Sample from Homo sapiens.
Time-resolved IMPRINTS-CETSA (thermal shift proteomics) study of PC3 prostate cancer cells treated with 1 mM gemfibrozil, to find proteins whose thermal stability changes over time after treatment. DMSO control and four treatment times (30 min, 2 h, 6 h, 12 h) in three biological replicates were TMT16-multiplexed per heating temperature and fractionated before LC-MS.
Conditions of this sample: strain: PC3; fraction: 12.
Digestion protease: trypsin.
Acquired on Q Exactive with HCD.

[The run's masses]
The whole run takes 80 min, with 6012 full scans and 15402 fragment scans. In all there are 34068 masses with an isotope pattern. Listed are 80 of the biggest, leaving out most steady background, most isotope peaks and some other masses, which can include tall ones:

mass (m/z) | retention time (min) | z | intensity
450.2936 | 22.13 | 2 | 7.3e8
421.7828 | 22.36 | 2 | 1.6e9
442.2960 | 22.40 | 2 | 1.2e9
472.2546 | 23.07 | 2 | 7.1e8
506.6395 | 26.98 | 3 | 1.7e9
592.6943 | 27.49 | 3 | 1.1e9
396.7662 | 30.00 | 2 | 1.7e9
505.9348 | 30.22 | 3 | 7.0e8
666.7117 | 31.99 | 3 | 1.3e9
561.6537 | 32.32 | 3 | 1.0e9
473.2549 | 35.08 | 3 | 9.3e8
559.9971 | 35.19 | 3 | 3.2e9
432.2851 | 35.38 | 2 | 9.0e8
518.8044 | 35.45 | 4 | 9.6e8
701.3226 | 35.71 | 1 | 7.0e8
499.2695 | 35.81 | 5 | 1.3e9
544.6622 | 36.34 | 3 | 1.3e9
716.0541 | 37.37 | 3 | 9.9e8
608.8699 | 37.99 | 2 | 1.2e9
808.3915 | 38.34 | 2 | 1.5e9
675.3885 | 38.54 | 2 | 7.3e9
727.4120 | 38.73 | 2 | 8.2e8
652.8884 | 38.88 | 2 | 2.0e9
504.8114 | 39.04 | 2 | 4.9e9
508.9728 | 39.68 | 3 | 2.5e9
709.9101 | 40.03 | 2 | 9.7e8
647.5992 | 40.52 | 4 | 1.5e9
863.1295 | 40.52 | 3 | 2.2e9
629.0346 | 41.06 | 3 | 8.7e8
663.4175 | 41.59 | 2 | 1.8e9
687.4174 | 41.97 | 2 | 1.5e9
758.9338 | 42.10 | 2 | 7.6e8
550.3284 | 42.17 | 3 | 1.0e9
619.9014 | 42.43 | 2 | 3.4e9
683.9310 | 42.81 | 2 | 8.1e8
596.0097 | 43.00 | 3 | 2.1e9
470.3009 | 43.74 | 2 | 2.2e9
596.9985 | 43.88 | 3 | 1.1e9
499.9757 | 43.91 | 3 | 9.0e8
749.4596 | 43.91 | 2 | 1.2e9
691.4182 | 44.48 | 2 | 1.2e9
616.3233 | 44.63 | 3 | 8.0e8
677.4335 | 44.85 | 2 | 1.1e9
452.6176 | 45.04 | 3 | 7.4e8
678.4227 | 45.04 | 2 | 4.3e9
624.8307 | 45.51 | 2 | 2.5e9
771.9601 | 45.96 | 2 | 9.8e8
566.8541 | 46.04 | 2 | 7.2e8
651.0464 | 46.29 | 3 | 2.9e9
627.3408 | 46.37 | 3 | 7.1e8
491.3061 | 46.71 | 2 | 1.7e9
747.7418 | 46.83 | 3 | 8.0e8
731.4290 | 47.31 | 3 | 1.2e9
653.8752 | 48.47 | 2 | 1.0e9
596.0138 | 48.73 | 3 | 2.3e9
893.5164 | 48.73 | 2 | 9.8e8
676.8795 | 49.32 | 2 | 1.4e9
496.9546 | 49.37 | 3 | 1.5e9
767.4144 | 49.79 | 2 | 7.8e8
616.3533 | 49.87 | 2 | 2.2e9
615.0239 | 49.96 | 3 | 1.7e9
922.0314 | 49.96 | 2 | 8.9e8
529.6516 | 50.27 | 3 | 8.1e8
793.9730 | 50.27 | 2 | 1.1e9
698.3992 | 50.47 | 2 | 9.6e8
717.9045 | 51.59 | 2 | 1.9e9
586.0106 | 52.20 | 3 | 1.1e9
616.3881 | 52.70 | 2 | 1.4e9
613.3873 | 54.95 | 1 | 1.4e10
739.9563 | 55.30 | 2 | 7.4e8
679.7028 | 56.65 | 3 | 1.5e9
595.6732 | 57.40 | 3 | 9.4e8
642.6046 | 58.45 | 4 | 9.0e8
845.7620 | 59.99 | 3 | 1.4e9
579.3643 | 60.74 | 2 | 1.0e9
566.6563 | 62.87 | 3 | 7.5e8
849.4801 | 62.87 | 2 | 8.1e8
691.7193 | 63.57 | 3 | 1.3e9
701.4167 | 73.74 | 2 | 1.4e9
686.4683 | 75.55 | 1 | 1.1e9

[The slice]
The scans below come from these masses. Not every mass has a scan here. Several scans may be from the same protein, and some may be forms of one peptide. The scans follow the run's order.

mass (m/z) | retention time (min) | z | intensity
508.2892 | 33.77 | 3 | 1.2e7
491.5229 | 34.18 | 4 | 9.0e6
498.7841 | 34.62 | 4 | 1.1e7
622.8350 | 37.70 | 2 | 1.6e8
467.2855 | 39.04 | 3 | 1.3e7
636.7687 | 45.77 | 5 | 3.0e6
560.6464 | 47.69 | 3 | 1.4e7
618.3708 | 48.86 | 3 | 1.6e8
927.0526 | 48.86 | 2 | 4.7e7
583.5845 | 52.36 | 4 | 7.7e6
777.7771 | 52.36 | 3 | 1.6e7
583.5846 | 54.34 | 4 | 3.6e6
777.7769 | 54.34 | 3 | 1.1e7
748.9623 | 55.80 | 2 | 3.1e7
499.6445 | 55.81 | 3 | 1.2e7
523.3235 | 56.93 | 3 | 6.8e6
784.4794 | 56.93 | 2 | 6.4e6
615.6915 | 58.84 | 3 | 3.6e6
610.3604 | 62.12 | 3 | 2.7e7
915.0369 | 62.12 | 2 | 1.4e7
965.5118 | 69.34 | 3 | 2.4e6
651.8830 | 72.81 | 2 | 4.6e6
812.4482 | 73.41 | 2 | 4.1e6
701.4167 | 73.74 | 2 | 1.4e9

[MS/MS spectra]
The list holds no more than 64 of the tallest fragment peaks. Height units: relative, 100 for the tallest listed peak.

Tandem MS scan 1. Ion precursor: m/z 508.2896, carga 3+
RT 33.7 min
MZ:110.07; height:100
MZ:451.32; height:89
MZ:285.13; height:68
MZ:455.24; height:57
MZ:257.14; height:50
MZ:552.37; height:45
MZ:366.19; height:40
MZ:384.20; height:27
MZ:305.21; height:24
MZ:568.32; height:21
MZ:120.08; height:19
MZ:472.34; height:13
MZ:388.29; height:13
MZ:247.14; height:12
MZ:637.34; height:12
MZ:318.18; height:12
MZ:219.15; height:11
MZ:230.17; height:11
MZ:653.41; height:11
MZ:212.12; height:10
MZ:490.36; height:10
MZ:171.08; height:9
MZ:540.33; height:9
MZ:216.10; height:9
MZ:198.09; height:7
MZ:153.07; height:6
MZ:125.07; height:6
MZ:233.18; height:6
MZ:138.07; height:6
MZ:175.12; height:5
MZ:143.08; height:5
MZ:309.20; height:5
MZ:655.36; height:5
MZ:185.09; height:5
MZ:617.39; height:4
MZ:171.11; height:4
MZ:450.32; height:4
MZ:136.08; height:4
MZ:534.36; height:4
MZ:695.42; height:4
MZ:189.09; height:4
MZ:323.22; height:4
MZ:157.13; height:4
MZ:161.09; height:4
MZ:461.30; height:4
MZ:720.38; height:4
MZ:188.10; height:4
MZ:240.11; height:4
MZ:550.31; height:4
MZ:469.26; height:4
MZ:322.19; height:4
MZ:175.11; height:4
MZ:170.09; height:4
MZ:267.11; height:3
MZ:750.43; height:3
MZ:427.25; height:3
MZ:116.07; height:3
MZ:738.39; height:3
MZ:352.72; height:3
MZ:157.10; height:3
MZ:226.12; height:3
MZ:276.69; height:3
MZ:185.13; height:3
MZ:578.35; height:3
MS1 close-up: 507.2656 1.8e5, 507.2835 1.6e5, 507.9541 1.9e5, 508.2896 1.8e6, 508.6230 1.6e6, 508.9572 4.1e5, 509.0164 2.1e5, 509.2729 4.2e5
Ions assigned: 110.07 is immonium H | 120.08 is immonium F | 157.13 is internal-AL-CO | 161.09 is internal-ST-CO | 171.08 is internal-ST-H2O | 171.11 is internal-VA | 185.13 is internal-AL | 188.10 is internal-TN-CO | 189.09 is internal-ST | 198.09 is internal-TN-H2O | 216.10 is internal-TN | 219.15 is internal-FV-CO | 247.14 is internal-FV | 257.14 is a2 | 276.69 is y2^2+ | 285.13 is b2 | 305.21 is cleaved tag | 318.18 is internal-FVA | 366.19 is b3-H2O | 384.20 is b3 | 427.25 is a4 | 451.32 is y1 | 455.24 is b4 | 534.36 is y2-H2O | 540.33 is a5 | 550.31 is b5-H2O | 552.37 is y2 | 568.32 is b5 | 637.34 is b6-H2O | 653.41 is y3 | 655.36 is b6 | 738.39 is b7-H2O | 750.43 is y4-NH3
Ranked matches: {"HFVALSTNTTK[TMTpro]": 0.99}
From: Glucose-6-phosphate isomerase (GPI, P06744)

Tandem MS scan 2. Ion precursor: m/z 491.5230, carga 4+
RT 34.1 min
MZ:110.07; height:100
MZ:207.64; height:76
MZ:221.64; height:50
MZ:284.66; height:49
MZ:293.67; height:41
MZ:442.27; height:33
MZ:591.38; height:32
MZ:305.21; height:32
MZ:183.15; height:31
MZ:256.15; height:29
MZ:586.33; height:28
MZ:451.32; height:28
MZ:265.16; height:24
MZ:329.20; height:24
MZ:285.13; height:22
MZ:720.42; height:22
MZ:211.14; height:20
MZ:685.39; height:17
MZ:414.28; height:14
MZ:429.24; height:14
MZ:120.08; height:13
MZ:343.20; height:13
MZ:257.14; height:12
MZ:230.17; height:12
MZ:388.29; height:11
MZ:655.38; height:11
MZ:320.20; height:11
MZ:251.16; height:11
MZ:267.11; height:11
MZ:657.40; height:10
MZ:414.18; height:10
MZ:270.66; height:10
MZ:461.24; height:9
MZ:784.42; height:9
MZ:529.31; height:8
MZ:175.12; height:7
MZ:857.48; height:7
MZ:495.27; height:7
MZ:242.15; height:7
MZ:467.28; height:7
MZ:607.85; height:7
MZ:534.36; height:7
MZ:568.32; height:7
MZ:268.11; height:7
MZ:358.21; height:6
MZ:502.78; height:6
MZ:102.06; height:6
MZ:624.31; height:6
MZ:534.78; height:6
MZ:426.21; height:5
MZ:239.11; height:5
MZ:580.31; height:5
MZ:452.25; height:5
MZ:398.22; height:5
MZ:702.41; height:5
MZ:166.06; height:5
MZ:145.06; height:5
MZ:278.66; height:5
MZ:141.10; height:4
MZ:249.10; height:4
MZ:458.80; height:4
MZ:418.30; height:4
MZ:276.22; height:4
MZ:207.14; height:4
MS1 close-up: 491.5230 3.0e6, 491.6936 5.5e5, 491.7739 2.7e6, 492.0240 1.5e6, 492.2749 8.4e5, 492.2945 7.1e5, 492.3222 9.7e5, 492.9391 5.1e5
Ions assigned: 102.06 is immonium E | 110.07 is immonium H | 120.08 is immonium F | 145.06 is internal-SG | 183.15 is internal-PI-CO | 211.14 is internal-PI | 221.64 is b1^2+ | 239.11 is internal-HE-CO | 249.10 is internal-HE-H2O | 256.15 is b2-H2O^2+ | 257.14 is internal-FH-CO | 265.16 is b2^2+ | 267.11 is internal-HE | 284.66 is b3-H2O^2+ | 285.13 is internal-FH | 293.67 is b3^2+ | 305.21 is cleaved tag | 343.20 is b4^2+ | 358.21 is internal-PIF | 398.22 is internal-IFH | 414.18 is internal-FHE | 414.28 is a1 | 429.24 is y5-CH4SO^2+ | 442.27 is b1 | 451.32 is y1 | 461.24 is y5^2+ | 495.27 is internal-PIFH | 502.78 is y6-CH4SO^2+ | 529.31 is b2 | 534.36 is y2-CH4SO | 534.78 is y6^2+ | 568.32 is b3-H2O | 586.33 is b3 | 591.38 is y3-CH4SO | 624.31 is internal-PIFHE | 655.38 is y3 | 657.40 is a4 | 685.39 is b4 | 720.42 is y4-CH4SO | 784.42 is y4 | 857.48 is y5-CH4SO
Ranked matches: {"[TMTpro]-HSGVPIFHEGM[Oxidation]K[TMTpro]": 0.99}
From: Cysteine and histidine-rich domain-containing protein 1 (CHORDC1, Q9UHD1)

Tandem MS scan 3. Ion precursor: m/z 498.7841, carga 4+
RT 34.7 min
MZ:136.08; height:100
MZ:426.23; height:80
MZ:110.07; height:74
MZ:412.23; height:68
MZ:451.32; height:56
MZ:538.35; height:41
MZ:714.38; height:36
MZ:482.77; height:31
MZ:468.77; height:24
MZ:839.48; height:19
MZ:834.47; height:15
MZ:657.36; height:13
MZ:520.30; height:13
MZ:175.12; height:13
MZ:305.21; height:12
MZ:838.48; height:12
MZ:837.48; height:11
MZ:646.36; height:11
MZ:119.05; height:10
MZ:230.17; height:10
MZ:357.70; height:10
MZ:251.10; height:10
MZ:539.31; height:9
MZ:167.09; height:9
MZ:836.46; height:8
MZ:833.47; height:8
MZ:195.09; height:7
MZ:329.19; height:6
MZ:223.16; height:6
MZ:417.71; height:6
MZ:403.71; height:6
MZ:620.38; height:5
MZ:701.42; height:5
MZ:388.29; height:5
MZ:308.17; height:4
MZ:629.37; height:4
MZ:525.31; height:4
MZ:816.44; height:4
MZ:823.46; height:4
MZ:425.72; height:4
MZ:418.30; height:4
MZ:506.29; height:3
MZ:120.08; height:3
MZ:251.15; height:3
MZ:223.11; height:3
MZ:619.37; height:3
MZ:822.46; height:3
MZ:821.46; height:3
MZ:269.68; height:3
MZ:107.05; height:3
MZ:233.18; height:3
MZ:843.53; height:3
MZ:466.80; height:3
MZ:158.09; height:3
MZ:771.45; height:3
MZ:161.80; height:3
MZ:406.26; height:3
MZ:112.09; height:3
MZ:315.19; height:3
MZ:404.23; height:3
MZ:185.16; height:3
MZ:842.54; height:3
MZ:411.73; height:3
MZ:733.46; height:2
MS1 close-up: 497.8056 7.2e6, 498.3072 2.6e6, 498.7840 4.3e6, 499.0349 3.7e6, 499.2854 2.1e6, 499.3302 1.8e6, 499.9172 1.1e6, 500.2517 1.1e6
Ions assigned: 110.07 is immonium H | 136.08 is immonium Y | 167.09 is internal-HG-CO | 195.09 is internal-HG | 223.11 is internal-YS-CO | 223.16 is internal-HI-CO | 251.10 is internal-YS | 251.15 is internal-HI | 269.68 is y2^2+ | 305.21 is cleaved tag | 308.17 is internal-GHI | 329.19 is b3^2+ | 357.70 is b4^2+ | 406.26 is b1 | 417.71 is b5-NH3^2+ | 426.23 is b5^2+ | 451.32 is y1 | 482.77 is b6^2+ | 506.29 is y6-NH3^2+ | 520.30 is b2 | 538.35 is y2 | 539.31 is b7^2+ | 629.37 is a3 | 646.36 is b9^2+ | 657.36 is b3 | 701.42 is y3 | 714.38 is b4 | 816.44 is y4
Ranked matches: {"[TMTpro]-TNHGHILVDYSK[TMTpro]": 0.99}
From: Glucose-6-phosphate isomerase (GPI, P06744)

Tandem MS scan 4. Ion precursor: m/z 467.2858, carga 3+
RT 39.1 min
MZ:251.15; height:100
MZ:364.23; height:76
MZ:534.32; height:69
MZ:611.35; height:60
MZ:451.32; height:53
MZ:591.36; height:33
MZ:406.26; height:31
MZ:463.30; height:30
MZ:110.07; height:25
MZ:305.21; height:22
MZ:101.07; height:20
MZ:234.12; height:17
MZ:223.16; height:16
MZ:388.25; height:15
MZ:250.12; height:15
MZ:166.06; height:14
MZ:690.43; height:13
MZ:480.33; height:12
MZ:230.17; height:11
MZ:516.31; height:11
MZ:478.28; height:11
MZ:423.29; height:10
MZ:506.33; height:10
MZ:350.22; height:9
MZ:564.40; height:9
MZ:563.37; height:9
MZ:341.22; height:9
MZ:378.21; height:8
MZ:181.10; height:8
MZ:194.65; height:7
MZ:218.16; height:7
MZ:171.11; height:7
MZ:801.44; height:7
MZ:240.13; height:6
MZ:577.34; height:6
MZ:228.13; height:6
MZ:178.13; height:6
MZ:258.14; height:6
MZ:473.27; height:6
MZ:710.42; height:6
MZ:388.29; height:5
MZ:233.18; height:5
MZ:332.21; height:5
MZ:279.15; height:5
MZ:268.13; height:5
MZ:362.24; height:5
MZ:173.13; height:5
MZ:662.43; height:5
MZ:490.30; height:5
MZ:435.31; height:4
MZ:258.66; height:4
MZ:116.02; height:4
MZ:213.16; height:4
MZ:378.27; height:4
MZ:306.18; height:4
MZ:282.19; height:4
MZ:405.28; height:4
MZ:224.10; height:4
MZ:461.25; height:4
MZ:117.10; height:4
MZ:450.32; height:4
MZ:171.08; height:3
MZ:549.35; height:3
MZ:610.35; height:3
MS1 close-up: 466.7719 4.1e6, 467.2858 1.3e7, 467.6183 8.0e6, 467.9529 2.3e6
Ions assigned: 101.07 is immonium Q | 110.07 is immonium H | 213.16 is internal-IV | 223.16 is a2 | 228.13 is internal-VQ | 251.15 is b2 | 305.21 is cleaved tag | 306.18 is y2^2+ | 341.22 is internal-IVQ | 350.22 is internal-HIV | 364.23 is b3 | 435.31 is a4 | 451.32 is y1 | 463.30 is b4 | 478.28 is internal-HIVQ | 563.37 is a5 | 591.36 is b5 | 611.35 is y2 | 662.43 is a6 | 690.43 is b6 | 710.42 is y3
Ranked matches: {"LHIVQVVC[Carbamidomethyl]K[TMTpro]": 0.99}
From: Chloride intracellular channel protein 1 (CLIC1, O00299)

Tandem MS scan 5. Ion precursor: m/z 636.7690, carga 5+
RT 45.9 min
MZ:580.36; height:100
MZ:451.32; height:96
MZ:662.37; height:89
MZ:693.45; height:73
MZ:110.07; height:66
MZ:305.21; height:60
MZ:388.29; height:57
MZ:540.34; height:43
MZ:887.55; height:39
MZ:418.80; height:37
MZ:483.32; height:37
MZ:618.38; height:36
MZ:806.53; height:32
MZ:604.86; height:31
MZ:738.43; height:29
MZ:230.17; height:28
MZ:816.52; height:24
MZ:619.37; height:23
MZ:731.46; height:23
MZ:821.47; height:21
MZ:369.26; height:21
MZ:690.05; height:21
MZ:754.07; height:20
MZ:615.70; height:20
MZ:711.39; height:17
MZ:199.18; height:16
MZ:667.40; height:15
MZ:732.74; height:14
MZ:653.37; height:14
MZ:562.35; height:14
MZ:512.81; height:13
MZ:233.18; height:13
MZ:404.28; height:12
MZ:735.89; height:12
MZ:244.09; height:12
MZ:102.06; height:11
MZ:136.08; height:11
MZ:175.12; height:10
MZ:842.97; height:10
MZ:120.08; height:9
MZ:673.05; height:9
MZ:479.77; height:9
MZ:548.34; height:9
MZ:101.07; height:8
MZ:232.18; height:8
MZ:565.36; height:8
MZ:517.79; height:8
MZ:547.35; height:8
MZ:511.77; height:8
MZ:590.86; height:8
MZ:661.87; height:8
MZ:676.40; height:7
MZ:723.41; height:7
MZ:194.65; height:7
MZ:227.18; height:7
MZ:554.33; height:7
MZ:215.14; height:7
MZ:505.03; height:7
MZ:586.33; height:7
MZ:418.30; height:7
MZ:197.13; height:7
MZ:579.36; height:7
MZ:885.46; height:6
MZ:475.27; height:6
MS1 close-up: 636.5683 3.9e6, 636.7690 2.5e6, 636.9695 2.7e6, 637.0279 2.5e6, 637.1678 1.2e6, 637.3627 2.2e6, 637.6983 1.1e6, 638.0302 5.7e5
Ions assigned: 101.07 is immonium Q | 102.06 is immonium E | 199.18 is internal-IL-CO | 227.18 is internal-IL | 244.09 is internal-EN | 305.21 is cleaved tag | 369.26 is b1^2+ | 418.80 is b2^2+ | 451.32 is y1 | 483.32 is b3^2+ | 540.34 is b4^2+ | 547.35 is internal-NK[TMTpro] | 548.34 is internal-K[TMTpro]D | 562.35 is y2-H2O | 580.36 is y2 | 604.86 is b5^2+ | 653.37 is b6-H2O^2+ | 662.37 is b6^2+ | 673.05 is b9^3+ | 676.40 is internal-K[TMTpro]DQ | 693.45 is y3 | 711.39 is b10^3+ | 735.89 is b7^2+ | 754.07 is b11^3+ | 806.53 is y4
Ranked matches: {"[TMTpro]-K[TMTpro]VENEDM[Oxidation]NK[TMTpro]DQILLEK[TMTpro] via the M+1 peak": 0.99}
From: Septin-2 (SEPTIN2, Q15019)

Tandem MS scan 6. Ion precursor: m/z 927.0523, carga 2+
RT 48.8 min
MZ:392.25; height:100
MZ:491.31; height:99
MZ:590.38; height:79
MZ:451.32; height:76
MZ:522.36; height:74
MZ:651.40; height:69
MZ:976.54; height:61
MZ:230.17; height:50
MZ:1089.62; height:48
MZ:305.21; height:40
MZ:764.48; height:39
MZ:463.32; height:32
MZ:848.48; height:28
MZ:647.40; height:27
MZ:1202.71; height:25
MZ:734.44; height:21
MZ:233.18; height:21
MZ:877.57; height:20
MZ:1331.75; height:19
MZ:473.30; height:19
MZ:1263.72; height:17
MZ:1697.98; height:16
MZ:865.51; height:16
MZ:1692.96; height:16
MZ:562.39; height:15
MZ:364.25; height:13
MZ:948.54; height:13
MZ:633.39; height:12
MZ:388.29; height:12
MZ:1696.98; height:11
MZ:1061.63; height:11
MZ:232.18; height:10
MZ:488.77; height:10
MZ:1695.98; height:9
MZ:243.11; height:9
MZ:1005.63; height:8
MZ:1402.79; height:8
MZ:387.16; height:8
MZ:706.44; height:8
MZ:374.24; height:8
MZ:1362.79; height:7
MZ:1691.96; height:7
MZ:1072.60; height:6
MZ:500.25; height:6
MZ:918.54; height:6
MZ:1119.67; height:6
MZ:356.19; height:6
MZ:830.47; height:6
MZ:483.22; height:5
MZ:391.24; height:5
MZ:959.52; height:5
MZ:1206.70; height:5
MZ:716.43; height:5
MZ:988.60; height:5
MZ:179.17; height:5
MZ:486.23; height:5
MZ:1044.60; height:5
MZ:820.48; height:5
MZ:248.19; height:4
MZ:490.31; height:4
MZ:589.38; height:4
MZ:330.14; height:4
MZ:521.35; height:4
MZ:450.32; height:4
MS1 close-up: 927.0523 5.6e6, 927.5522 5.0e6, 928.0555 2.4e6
Ions assigned: 243.11 is internal-NQ | 305.21 is cleaved tag | 330.14 is internal-SNQ | 356.19 is internal-NQL | 364.25 is a1 | 387.16 is internal-GSNQ | 392.25 is b1 | 451.32 is y1 | 463.32 is a2 | 473.30 is b2-H2O | 491.31 is b2 | 522.36 is y2 | 562.39 is a3 | 590.38 is b3 | 633.39 is y3-H2O | 647.40 is b4 | 651.40 is y3 | 706.44 is a5 | 716.43 is b5-H2O | 734.44 is b5 | 764.48 is y4 | 820.48 is a6 | 830.47 is b6-H2O | 848.48 is b6 | 877.57 is y5 | 918.54 is prec-NH3^2+ | 948.54 is a7 | 959.52 is b7-NH3 | 976.54 is b7 | 988.60 is y6-NH3 | 1005.63 is y6 | 1061.63 is a8 | 1072.60 is b8-NH3 | 1089.62 is b8 | 1119.67 is y7 | 1202.71 is b9 | 1206.70 is y8 | 1263.72 is y9 | 1331.75 is b10 | 1362.79 is y10 | 1402.79 is b11
Ranked matches: {"[TMTpro]-SVVGSNQLIEAK[TMTpro]": 0.99}
From: Septin-2 (SEPTIN2, Q15019)

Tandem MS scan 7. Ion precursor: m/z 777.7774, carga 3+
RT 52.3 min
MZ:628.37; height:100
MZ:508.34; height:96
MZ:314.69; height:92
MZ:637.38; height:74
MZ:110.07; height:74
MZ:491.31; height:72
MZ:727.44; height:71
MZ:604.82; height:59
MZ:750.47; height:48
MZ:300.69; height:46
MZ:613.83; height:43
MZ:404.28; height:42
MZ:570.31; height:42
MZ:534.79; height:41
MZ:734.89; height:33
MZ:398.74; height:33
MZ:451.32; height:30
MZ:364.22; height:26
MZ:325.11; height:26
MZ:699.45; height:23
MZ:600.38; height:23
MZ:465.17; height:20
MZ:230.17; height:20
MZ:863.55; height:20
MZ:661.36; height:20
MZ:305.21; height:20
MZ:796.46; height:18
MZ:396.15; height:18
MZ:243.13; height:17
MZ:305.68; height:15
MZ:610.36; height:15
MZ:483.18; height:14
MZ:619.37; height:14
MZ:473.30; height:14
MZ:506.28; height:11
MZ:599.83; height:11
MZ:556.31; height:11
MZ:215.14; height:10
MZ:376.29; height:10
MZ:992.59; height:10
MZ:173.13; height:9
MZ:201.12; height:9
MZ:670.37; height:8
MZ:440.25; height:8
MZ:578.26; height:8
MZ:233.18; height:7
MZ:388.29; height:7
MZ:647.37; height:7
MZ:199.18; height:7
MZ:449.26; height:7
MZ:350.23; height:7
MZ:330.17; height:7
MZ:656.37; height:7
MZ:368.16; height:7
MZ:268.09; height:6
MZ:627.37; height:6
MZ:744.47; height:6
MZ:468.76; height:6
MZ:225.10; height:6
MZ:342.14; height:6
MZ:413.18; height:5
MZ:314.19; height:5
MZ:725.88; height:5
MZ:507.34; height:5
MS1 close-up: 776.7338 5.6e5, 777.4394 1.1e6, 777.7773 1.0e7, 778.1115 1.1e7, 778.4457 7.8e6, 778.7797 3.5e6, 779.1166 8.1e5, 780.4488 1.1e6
Ions assigned: 110.07 is immonium H | 173.13 is internal-SL-CO | 201.12 is internal-SL | 215.14 is internal-LE-CO | 225.10 is internal-SH | 243.13 is internal-LE | 305.21 is cleaved tag | 305.68 is b3-H2O^2+ | 314.69 is b3^2+ | 330.17 is internal-SLE | 364.22 is b4^2+ | 376.29 is a1 | 398.74 is b5^2+ | 404.28 is b1 | 440.25 is b6-H2O^2+ | 449.26 is b6^2+ | 451.32 is y1 | 468.76 is b7-H2O^2+ | 473.30 is b2-H2O | 491.31 is b2 | 506.28 is b8^2+ | 508.34 is y2 | 534.79 is b9^2+ | 570.31 is b10^2+ | 600.38 is a3 | 604.82 is b11-H2O^2+ | 610.36 is b3-H2O | 613.83 is b11^2+ | 619.37 is y3-H2O | 628.37 is b3 | 637.38 is y3 | 661.36 is b12-H2O^2+ | 670.37 is b12^2+ | 699.45 is a4 | 725.88 is b13-H2O^2+ | 727.44 is b4 | 734.89 is b13^2+ | 750.47 is y4 | 796.46 is b5 | 863.55 is y5 | 992.59 is y6
Ranked matches: {"[TMTpro]-VSHVS[Dehydrated]TGGGASLELLEGK[TMTpro]": 0.85}
From: Phosphoglycerate kinase 1 (PGK1, P00558) (or a close relative)

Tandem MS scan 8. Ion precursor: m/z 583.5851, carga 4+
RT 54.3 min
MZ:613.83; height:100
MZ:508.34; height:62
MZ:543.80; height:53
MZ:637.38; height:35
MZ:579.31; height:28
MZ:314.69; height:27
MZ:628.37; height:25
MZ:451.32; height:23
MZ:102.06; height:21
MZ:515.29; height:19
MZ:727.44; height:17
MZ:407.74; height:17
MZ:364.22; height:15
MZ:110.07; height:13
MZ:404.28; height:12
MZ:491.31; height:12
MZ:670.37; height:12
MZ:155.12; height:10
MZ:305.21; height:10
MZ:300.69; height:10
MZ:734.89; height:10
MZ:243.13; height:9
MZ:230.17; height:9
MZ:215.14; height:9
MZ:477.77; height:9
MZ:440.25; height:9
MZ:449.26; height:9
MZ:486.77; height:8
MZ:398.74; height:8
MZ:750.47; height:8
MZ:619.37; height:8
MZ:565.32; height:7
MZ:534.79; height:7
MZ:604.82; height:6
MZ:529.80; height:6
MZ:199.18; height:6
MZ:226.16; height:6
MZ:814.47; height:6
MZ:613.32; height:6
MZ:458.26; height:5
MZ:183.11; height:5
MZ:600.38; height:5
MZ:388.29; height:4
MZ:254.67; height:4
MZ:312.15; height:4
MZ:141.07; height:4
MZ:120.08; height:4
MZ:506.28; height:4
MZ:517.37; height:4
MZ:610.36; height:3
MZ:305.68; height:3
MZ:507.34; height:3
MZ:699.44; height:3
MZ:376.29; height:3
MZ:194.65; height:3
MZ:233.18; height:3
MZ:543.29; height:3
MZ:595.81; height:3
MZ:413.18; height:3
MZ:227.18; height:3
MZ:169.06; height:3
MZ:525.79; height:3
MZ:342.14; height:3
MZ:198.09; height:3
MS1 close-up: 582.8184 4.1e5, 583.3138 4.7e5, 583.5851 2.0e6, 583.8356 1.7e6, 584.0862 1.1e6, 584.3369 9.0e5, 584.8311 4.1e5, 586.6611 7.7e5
Same neutral mass as scan 7, at another charge, but 2 min later. A modification may sit on another residue here, which would move the fragments between the two sites. The peaks in common include scan 7's b4^2+, b11^2+, b12^2+, b13^2+, y1, y2, y3 and y4.
Ions assigned: 102.06 is immonium E | 110.07 is immonium H | 141.07 is internal-AS[Dehydrated] | 155.12 is internal-S[Dehydrated]L-CO | 183.11 is internal-S[Dehydrated]L | 198.09 is internal-GAS[Dehydrated] | 199.18 is internal-LL-CO | 215.14 is internal-LE-CO | 226.16 is y1^2+ | 227.18 is internal-LL | 243.13 is internal-LE | 254.67 is y2^2+ | 305.21 is cleaved tag | 305.68 is b3-H2O^2+ | 312.15 is internal-S[Dehydrated]LE | 314.69 is b3^2+ | 364.22 is b4^2+ | 376.29 is a1 | 398.74 is b5-H2O^2+ | 404.28 is b1 | 407.74 is b5^2+ | 449.26 is b6-H2O^2+ | 451.32 is y1 | 458.26 is b6^2+ | 477.77 is b7-H2O^2+ | 486.77 is b7^2+ | 491.31 is b2 | 506.28 is b8-H2O^2+ | 508.34 is y2 | 515.29 is b8^2+ | 534.79 is b9-H2O^2+ | 543.80 is b9^2+ | 579.31 is b10^2+ | 600.38 is a3 | 604.82 is b11-H2O^2+ | 610.36 is b3-H2O | 613.83 is b11^2+ | 619.37 is y3-H2O | 628.37 is b3 | 637.38 is y3 | 670.37 is b12^2+ | 699.44 is a4 | 727.44 is b4 | 734.89 is b13^2+ | 750.47 is y4 | 814.47 is b5
Ranked matches: {"[TMTpro]-VSHVSTGGGAS[Dehydrated]LELLEGK[TMTpro]": 0.85}
From: Phosphoglycerate kinase 1 (PGK1, P00558) (or a close relative)

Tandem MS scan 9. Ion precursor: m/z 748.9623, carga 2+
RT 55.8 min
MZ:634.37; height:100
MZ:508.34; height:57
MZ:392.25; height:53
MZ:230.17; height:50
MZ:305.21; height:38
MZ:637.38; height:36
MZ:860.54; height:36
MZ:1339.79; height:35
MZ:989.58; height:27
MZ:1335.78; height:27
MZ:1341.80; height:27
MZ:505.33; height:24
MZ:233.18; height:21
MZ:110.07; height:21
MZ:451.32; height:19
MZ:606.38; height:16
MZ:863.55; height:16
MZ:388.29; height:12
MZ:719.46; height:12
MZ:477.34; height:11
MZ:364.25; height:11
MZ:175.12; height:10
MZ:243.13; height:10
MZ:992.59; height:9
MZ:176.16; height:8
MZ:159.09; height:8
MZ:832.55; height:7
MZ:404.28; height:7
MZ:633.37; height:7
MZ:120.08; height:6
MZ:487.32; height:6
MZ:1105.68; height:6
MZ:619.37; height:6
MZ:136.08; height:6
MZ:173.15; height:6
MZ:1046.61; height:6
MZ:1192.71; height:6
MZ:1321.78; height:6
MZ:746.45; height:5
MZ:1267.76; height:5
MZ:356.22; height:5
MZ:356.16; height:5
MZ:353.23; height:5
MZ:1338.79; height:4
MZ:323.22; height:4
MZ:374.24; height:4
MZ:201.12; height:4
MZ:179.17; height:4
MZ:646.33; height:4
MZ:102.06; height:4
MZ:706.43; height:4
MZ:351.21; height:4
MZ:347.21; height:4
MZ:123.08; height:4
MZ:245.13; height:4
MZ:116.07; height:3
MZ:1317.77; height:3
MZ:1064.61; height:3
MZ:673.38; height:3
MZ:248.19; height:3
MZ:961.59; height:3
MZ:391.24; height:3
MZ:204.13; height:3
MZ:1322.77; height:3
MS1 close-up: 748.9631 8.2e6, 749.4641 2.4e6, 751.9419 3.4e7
Relative to scan 7, this peptide measures about 834.40 Da lighter. Recurring here: scan 7's y1, y2, y3, y5 and y6.
Ions assigned: 102.06 is immonium E | 243.13 is internal-LE | 305.21 is cleaved tag | 356.22 is internal-LEL | 364.25 is a1 | 392.25 is b1 | 451.32 is y1 | 477.34 is a2 | 487.32 is b2-H2O | 505.33 is b2 | 508.34 is y2 | 606.38 is a3 | 619.37 is y3-H2O | 634.37 is b3 | 637.38 is y3 | 832.55 is a5 | 860.54 is b5 | 863.55 is y5 | 961.59 is a6 | 989.58 is b6 | 992.59 is y6 | 1046.61 is b7 | 1105.68 is y7
Ranked matches: {"[TMTpro]-SLELLEGK[TMTpro]": 0.99}
From: Phosphoglycerate kinase 1 (PGK1, P00558) (or a close relative)

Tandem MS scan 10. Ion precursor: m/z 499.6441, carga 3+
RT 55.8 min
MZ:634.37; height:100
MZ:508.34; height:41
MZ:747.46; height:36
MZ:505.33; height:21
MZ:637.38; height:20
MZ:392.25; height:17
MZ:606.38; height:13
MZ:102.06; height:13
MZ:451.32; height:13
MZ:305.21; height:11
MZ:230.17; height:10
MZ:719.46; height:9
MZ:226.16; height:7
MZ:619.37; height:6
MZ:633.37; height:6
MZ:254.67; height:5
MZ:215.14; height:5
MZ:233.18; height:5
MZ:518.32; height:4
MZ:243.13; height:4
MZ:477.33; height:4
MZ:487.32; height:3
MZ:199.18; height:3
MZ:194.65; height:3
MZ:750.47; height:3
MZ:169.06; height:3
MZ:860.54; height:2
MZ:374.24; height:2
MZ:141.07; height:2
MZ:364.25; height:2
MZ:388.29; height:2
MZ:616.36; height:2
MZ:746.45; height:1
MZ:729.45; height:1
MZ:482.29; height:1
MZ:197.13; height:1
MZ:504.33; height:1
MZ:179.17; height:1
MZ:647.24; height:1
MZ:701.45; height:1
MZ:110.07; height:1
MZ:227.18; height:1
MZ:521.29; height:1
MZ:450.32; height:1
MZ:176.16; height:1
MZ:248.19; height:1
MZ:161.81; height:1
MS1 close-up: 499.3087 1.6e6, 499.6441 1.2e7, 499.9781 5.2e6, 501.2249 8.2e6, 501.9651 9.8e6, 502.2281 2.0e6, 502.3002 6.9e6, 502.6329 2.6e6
The same neutral mass as scan 9, in a different charge state and at about the same time. Shared peaks include that scan's b1, b2, b3, b5, y1, y2 and y3.
Ions assigned: 102.06 is immonium E | 199.18 is internal-LL-CO | 215.14 is internal-LE-CO | 226.16 is y1^2+ | 227.18 is internal-LL | 243.13 is internal-LE | 254.67 is y2^2+ | 305.21 is cleaved tag | 364.25 is a1 | 392.25 is b1 | 451.32 is y1 | 477.33 is a2 | 487.32 is b2-H2O | 505.33 is b2 | 508.34 is y2 | 606.38 is a3 | 616.36 is b3-H2O | 619.37 is y3-H2O | 634.37 is b3 | 637.38 is y3 | 719.46 is a4 | 729.45 is b4-H2O | 747.46 is b4 | 750.47 is y4 | 860.54 is b5
Ranked matches: {"[TMTpro]-SLELLEGK[TMTpro]": 0.99}
From: Phosphoglycerate kinase 1 (PGK1, P00558) (or a close relative)

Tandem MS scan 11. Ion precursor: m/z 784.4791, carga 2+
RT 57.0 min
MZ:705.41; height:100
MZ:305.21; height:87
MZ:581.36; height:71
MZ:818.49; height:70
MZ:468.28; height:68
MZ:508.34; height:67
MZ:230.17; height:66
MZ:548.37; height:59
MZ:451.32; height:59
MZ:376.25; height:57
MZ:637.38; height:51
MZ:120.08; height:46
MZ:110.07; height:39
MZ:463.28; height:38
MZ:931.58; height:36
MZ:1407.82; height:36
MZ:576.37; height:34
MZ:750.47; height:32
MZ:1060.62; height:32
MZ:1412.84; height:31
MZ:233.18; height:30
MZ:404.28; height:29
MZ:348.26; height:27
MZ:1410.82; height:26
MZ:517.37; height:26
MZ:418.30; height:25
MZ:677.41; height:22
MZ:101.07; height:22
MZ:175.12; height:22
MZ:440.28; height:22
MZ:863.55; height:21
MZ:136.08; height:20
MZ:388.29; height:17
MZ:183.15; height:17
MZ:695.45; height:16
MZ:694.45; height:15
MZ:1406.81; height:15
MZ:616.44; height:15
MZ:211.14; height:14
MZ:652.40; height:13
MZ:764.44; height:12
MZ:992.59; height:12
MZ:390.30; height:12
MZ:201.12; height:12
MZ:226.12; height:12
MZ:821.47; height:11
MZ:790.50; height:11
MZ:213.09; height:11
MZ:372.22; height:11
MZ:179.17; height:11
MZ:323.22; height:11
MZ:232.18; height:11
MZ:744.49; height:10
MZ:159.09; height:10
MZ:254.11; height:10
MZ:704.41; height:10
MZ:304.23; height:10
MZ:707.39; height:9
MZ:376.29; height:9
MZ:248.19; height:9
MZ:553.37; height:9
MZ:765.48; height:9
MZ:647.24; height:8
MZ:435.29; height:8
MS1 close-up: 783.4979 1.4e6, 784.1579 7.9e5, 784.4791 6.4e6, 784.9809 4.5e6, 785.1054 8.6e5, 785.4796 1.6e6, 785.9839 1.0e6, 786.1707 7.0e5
Relative to scan 10, the neutral mass is about 71.03 Da heavier. The peaks in common include scan 10's y1, y2, y3 and y4. Shifted by that mass: scan 10's b1 to 463.28 (b2 here), b2 to 576.37 (b3 here), b3 to 705.41 (b4 here), b4 to 818.49 (b5 here), b5 to 931.58 (b6 here).
Ions assigned: 201.12 is internal-SL | 305.21 is cleaved tag | 348.26 is a1 | 376.25 is b1 | 435.29 is a2 | 451.32 is y1 | 463.28 is b2 | 508.34 is y2 | 548.37 is a3 | 576.37 is b3 | 637.38 is y3 | 677.41 is a4 | 705.41 is b4 | 750.47 is y4 | 790.50 is a5 | 818.49 is b5 | 863.55 is y5 | 931.58 is b6 | 992.59 is y6 | 1060.62 is b7
Ranked matches: {"[TMTpro]-ASLELLEGK[TMTpro]": 0.99}
From: Phosphoglycerate kinase 1 (PGK1, P00558) (or a close relative)

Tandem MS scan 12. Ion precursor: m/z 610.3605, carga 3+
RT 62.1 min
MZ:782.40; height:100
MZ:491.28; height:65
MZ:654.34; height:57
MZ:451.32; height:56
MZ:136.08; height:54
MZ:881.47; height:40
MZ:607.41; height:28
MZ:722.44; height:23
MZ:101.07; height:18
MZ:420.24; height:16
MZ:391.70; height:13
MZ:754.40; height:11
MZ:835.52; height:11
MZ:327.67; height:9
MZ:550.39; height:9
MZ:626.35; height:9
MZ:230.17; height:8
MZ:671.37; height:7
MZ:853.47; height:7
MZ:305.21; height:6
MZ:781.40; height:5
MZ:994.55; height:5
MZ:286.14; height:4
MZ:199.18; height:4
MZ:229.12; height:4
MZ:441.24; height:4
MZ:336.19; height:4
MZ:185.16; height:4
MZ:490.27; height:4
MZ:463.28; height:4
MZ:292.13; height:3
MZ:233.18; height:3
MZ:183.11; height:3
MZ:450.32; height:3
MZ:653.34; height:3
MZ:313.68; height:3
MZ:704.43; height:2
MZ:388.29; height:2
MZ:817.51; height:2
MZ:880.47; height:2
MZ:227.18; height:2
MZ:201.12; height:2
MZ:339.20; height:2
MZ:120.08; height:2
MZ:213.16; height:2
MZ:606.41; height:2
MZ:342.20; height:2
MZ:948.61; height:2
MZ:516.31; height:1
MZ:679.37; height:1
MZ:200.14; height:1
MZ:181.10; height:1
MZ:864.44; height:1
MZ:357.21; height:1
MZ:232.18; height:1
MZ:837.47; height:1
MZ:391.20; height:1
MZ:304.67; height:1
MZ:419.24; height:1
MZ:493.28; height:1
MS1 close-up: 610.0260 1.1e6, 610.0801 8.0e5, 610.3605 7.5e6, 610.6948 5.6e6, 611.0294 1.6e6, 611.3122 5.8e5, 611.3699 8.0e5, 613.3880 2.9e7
Ions assigned: 101.07 is immonium Q | 136.08 is immonium Y | 185.16 is internal-VI-CO | 199.18 is internal-IL-CO | 201.12 is internal-LD-CO | 213.16 is internal-VI | 227.18 is internal-IL | 229.12 is internal-LD | 286.14 is internal-LDG | 292.13 is internal-YQ | 305.21 is cleaved tag | 342.20 is internal-ILD | 420.24 is b1 | 451.32 is y1 | 463.28 is a2 | 491.28 is b2 | 550.39 is y2 | 607.41 is y3 | 626.35 is a3 | 654.34 is b3 | 704.43 is y4-H2O | 722.44 is y4 | 754.40 is a4 | 782.40 is b4 | 817.51 is y5-H2O | 835.52 is y5 | 853.47 is a5 | 864.44 is b5-NH3 | 881.47 is b5 | 948.61 is y6 | 994.55 is b6
Ranked matches: {"[TMTpro]-DAYQVILDGVK[TMTpro]": 0.99}
From: Apoptosis inhibitor 5 (API5, Q9BZZ5)

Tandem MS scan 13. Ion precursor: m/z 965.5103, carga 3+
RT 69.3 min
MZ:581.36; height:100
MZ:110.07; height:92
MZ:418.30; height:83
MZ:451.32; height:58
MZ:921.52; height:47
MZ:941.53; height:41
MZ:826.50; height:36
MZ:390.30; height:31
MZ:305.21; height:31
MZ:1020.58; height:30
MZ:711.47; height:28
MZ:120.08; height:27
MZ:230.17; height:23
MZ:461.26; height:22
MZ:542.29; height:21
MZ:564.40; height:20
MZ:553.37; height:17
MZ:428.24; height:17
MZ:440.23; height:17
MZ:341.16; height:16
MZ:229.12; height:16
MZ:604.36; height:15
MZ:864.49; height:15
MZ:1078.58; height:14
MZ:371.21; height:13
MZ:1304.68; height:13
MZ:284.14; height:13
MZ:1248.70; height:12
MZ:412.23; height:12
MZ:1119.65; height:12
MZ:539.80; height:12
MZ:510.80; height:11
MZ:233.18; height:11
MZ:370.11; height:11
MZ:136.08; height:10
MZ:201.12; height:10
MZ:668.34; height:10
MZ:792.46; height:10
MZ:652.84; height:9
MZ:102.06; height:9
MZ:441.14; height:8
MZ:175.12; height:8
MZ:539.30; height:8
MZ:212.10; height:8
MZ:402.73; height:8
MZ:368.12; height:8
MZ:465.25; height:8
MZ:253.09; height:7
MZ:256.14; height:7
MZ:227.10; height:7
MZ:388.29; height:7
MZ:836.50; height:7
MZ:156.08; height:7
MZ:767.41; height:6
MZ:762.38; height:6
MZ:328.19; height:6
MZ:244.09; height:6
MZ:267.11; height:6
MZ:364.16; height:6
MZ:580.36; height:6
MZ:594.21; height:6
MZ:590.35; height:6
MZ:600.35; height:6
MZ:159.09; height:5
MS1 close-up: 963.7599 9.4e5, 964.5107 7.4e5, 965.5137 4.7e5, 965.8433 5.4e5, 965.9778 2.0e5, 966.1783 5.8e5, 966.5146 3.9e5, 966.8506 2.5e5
Ions assigned: 102.06 is immonium E | 110.07 is immonium H | 120.08 is immonium F | 136.08 is immonium Y | 159.09 is immonium W | 201.12 is internal-VE-CO | 212.10 is internal-NP | 227.10 is internal-PE | 229.12 is internal-VE | 244.09 is internal-EN | 253.09 is internal-HN[Deamidated] | 256.14 is internal-PW-CO | 267.11 is internal-EH | 284.14 is internal-PW | 305.21 is cleaved tag | 328.19 is internal-VVE | 341.16 is internal-PWG | 364.16 is internal-PEH | 368.12 is internal-HN[Deamidated]D | 390.30 is a1 | 418.30 is b1 | 440.23 is internal-PWGV | 451.32 is y1 | 539.30 is internal-PWGVV | 539.80 is y6^2+ | 553.37 is a2 | 564.40 is y2 | 581.36 is b2 | 594.21 is internal-PEHN[Deamidated]D | 652.84 is y8^2+ | 668.34 is internal-PWGVVE | 711.47 is y3 | 826.50 is y4 | 836.50 is a4 | 864.49 is b4 | 921.52 is b5 | 941.53 is y5 | 1020.58 is b6 | 1078.58 is y6 | 1119.65 is b7 | 1248.70 is b8 | 1304.68 is y8
Ranked matches: {"[TMTpro]-LYPWGVVEVENPEHN[Deamidated]DFLK[TMTpro]": 0.99}
From: Septin-2 (SEPTIN2, Q15019)

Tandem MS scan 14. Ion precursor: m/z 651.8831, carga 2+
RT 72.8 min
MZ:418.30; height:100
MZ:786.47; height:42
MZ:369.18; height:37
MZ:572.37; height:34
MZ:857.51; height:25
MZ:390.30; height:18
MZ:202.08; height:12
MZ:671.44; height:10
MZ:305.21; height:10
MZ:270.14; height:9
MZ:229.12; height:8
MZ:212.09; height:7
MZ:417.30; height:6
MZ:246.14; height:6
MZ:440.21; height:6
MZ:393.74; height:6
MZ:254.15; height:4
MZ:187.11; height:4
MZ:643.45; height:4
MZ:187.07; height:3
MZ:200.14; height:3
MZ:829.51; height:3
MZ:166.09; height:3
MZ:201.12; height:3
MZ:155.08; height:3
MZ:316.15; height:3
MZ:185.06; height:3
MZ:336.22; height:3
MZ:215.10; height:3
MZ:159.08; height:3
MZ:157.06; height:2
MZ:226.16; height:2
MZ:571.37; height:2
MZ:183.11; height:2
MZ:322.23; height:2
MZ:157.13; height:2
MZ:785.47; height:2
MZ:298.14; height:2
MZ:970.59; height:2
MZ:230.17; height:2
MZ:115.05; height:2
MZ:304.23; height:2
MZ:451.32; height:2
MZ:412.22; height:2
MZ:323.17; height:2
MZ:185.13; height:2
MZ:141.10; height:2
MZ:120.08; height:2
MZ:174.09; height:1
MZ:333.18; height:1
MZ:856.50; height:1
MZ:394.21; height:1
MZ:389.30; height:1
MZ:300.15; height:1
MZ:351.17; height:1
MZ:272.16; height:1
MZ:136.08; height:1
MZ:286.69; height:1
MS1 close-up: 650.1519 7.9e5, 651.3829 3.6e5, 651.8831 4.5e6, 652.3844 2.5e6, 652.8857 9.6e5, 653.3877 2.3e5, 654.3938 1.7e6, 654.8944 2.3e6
Ions assigned: 155.08 is internal-PG | 157.13 is internal-AL-CO | 159.08 is internal-DA-CO | 174.09 is internal-SN-CO | 183.11 is internal-LS-H2O | 185.13 is internal-AL | 187.07 is internal-DA | 187.11 is internal-VD-CO | 201.12 is internal-LS | 202.08 is internal-SN | 215.10 is internal-VD | 229.12 is y2-NH3 | 246.14 is y2 | 254.15 is internal-PGV | 272.16 is internal-ALS | 300.15 is internal-DAL | 305.21 is cleaved tag | 316.15 is y3-NH3 | 333.18 is y3 | 369.18 is internal-PGVD | 390.30 is a1 | 418.30 is b1 | 440.21 is internal-PGVDA | 572.37 is b3 | 643.45 is a4 | 671.44 is b4 | 786.47 is b5 | 829.51 is a6 | 857.51 is b6 | 970.59 is b7
Ranked matches: {"[TMTpro]-LPGVDALSNI": 0.99}
From: Phosphoglycerate kinase 1 (PGK1, P00558)

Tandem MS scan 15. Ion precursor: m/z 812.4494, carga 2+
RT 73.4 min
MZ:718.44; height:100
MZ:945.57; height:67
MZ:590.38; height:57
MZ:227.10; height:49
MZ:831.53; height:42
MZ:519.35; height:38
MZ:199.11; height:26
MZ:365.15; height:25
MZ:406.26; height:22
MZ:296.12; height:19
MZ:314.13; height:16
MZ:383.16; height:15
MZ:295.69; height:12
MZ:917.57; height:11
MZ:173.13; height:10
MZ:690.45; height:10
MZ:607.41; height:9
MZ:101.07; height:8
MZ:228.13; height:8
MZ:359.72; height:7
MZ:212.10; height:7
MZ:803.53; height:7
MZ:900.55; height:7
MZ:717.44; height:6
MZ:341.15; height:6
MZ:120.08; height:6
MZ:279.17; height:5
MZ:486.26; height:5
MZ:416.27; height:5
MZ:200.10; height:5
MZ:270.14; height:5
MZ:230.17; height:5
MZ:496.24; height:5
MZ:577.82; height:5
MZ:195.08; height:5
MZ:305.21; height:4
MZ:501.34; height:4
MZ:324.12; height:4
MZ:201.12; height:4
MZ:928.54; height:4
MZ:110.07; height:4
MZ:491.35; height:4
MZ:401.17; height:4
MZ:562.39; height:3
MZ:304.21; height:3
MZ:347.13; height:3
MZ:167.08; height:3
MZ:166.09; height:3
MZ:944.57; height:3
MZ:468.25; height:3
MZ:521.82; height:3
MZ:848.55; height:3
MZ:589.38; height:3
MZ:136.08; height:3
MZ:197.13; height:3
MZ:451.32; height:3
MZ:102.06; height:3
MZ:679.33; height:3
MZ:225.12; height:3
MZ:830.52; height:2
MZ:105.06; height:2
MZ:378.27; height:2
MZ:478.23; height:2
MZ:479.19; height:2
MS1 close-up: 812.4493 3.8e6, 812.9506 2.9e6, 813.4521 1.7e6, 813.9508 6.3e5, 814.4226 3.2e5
Ions assigned: 101.07 is immonium Q | 102.06 is immonium E | 120.08 is immonium F | 166.09 is y1 | 173.13 is internal-SL-CO | 199.11 is internal-PE-CO | 200.10 is internal-AQ | 201.12 is internal-SL | 212.10 is internal-NP | 227.10 is internal-PE | 228.13 is internal-LN | 279.17 is y2 | 296.12 is internal-PES-H2O | 305.21 is cleaved tag | 314.13 is internal-PES | 341.15 is internal-NPE | 378.27 is a1 | 401.17 is internal-PESS | 406.26 is b1 | 491.35 is a2 | 501.34 is b2-H2O | 519.35 is b2 | 562.39 is a3 | 590.38 is b3 | 679.33 is y6 | 690.45 is a4 | 718.44 is b4 | 803.53 is a5 | 831.53 is b5 | 917.57 is a6 | 928.54 is b6-NH3 | 945.57 is b6
Ranked matches: {"[TMTpro]-TLAQLNPESSLF": 0.99}
From: Glucose-6-phosphate isomerase (GPI, P06744)

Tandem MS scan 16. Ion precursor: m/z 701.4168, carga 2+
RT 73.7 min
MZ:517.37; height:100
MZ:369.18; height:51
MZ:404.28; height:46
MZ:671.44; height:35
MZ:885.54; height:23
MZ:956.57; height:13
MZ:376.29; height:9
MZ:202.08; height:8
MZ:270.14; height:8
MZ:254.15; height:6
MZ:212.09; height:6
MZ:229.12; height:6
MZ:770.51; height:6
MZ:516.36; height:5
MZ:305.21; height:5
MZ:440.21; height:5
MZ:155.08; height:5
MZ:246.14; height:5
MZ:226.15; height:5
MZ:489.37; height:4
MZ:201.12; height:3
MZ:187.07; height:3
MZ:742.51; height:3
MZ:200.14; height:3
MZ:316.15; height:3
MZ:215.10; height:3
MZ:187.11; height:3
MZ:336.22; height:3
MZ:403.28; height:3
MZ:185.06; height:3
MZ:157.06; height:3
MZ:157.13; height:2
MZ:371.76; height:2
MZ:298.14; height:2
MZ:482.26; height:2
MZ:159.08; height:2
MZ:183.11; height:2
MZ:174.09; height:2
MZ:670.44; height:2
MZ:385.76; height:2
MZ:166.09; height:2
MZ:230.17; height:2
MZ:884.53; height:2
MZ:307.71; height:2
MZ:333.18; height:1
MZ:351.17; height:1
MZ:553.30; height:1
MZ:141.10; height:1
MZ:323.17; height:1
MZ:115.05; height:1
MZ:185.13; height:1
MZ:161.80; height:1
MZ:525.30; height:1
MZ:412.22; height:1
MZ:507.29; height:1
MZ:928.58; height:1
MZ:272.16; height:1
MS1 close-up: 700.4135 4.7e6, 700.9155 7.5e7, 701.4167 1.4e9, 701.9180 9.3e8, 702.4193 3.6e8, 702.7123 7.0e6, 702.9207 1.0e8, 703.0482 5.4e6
Relative to scan 14, the neutral mass is about 99.07 Da heavier. The peaks in common include scan 14's y2 and y3. Shifted by that mass: scan 14's b1 to 517.37 (b2 here), b3 to 671.44 (b4 here), b4 to 770.51 (b5 here), b5 to 885.54 (b6 here), b6 to 956.57 (b7 here).
Ions assigned: 155.08 is internal-PG | 157.13 is internal-AL-CO | 159.08 is internal-DA-CO | 174.09 is internal-SN-CO | 183.11 is internal-LS-H2O | 185.13 is internal-AL | 187.07 is internal-DA | 187.11 is internal-VD-CO | 201.12 is internal-LS | 202.08 is internal-SN | 215.10 is internal-VD | 229.12 is y2-NH3 | 246.14 is y2 | 254.15 is internal-PGV | 272.16 is internal-ALS | 305.21 is cleaved tag | 316.15 is y3-NH3 | 333.18 is y3 | 369.18 is internal-PGVD | 376.29 is a1 | 404.28 is b1 | 440.21 is internal-PGVDA | 489.37 is a2 | 517.37 is b2 | 553.30 is internal-PGVDAL | 671.44 is b4 | 742.51 is a5 | 770.51 is b5 | 885.54 is b6 | 928.58 is a7 | 956.57 is b7
Ranked matches: {"[TMTpro]-VLPGVDALSNI": 0.99}
From: Phosphoglycerate kinase 1 (PGK1, P00558)

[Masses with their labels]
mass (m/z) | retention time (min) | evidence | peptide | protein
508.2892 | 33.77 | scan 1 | HFVALSTNTTK[TMTpro] | GPI
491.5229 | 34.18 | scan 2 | [TMTpro]-HSGVPIFHEGM[Oxidation]K[TMTpro] | CHORDC1
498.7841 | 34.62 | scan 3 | [TMTpro]-TNHGHILVDYSK[TMTpro] | GPI
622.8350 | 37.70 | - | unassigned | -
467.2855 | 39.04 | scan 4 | LHIVQVVC[Carbamidomethyl]K[TMTpro] | CLIC1
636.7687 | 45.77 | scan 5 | [TMTpro]-K[TMTpro]VENEDM[Oxidation]NK[TMTpro]DQILLEK[TMTpro] via the M+1 peak | SEPTIN2
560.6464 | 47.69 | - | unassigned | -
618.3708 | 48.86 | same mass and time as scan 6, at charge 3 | [TMTpro]-SVVGSNQLIEAK[TMTpro] | SEPTIN2
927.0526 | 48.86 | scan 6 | [TMTpro]-SVVGSNQLIEAK[TMTpro] | SEPTIN2
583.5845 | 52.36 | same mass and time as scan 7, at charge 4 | [TMTpro]-VSHVS[Dehydrated]TGGGASLELLEGK[TMTpro] | PGK1 (or a close relative)
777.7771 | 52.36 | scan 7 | [TMTpro]-VSHVS[Dehydrated]TGGGASLELLEGK[TMTpro] | PGK1 (or a close relative)
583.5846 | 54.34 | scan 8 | [TMTpro]-VSHVSTGGGAS[Dehydrated]LELLEGK[TMTpro] | PGK1 (or a close relative)
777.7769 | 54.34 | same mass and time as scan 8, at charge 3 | [TMTpro]-VSHVSTGGGAS[Dehydrated]LELLEGK[TMTpro] | PGK1 (or a close relative)
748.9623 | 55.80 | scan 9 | [TMTpro]-SLELLEGK[TMTpro] | PGK1 (or a close relative)
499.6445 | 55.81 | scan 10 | [TMTpro]-SLELLEGK[TMTpro] | PGK1 (or a close relative)
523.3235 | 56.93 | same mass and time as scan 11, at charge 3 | [TMTpro]-ASLELLEGK[TMTpro] | PGK1 (or a close relative)
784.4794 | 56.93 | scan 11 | [TMTpro]-ASLELLEGK[TMTpro] | PGK1 (or a close relative)
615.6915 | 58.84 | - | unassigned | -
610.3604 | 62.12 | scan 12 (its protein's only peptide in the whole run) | [TMTpro]-DAYQVILDGVK[TMTpro] | API5 (rests on one peptide)
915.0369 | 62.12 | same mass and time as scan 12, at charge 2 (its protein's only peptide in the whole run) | [TMTpro]-DAYQVILDGVK[TMTpro] | API5 (rests on one peptide)
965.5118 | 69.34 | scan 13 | [TMTpro]-LYPWGVVEVENPEHN[Deamidated]DFLK[TMTpro] | SEPTIN2
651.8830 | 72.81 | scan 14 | [TMTpro]-LPGVDALSNI | PGK1
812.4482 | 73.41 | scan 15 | [TMTpro]-TLAQLNPESSLF | GPI
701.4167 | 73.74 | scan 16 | [TMTpro]-VLPGVDALSNI | PGK1

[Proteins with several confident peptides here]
- Scans 1, 3 and 15: 3 peptides of Glucose-6-phosphate isomerase (GPI, P06744). These scans cover residues 46-57, 195-206 and 242-252 of its 558 residues.
- Scans 5, 6 and 13: 3 peptides of Septin-2 (SEPTIN2, Q15019). These scans cover residues 238-249, 257-275 and 310-325 of its 361 residues.
- Scans 7, 8, 9, 10, 11, 14 and 16: 5 peptides of Phosphoglycerate kinase 1 (PGK1, P00558). These scans cover residues 389-417 of its 417 residues. 3 of the peptides could also come from a close relative.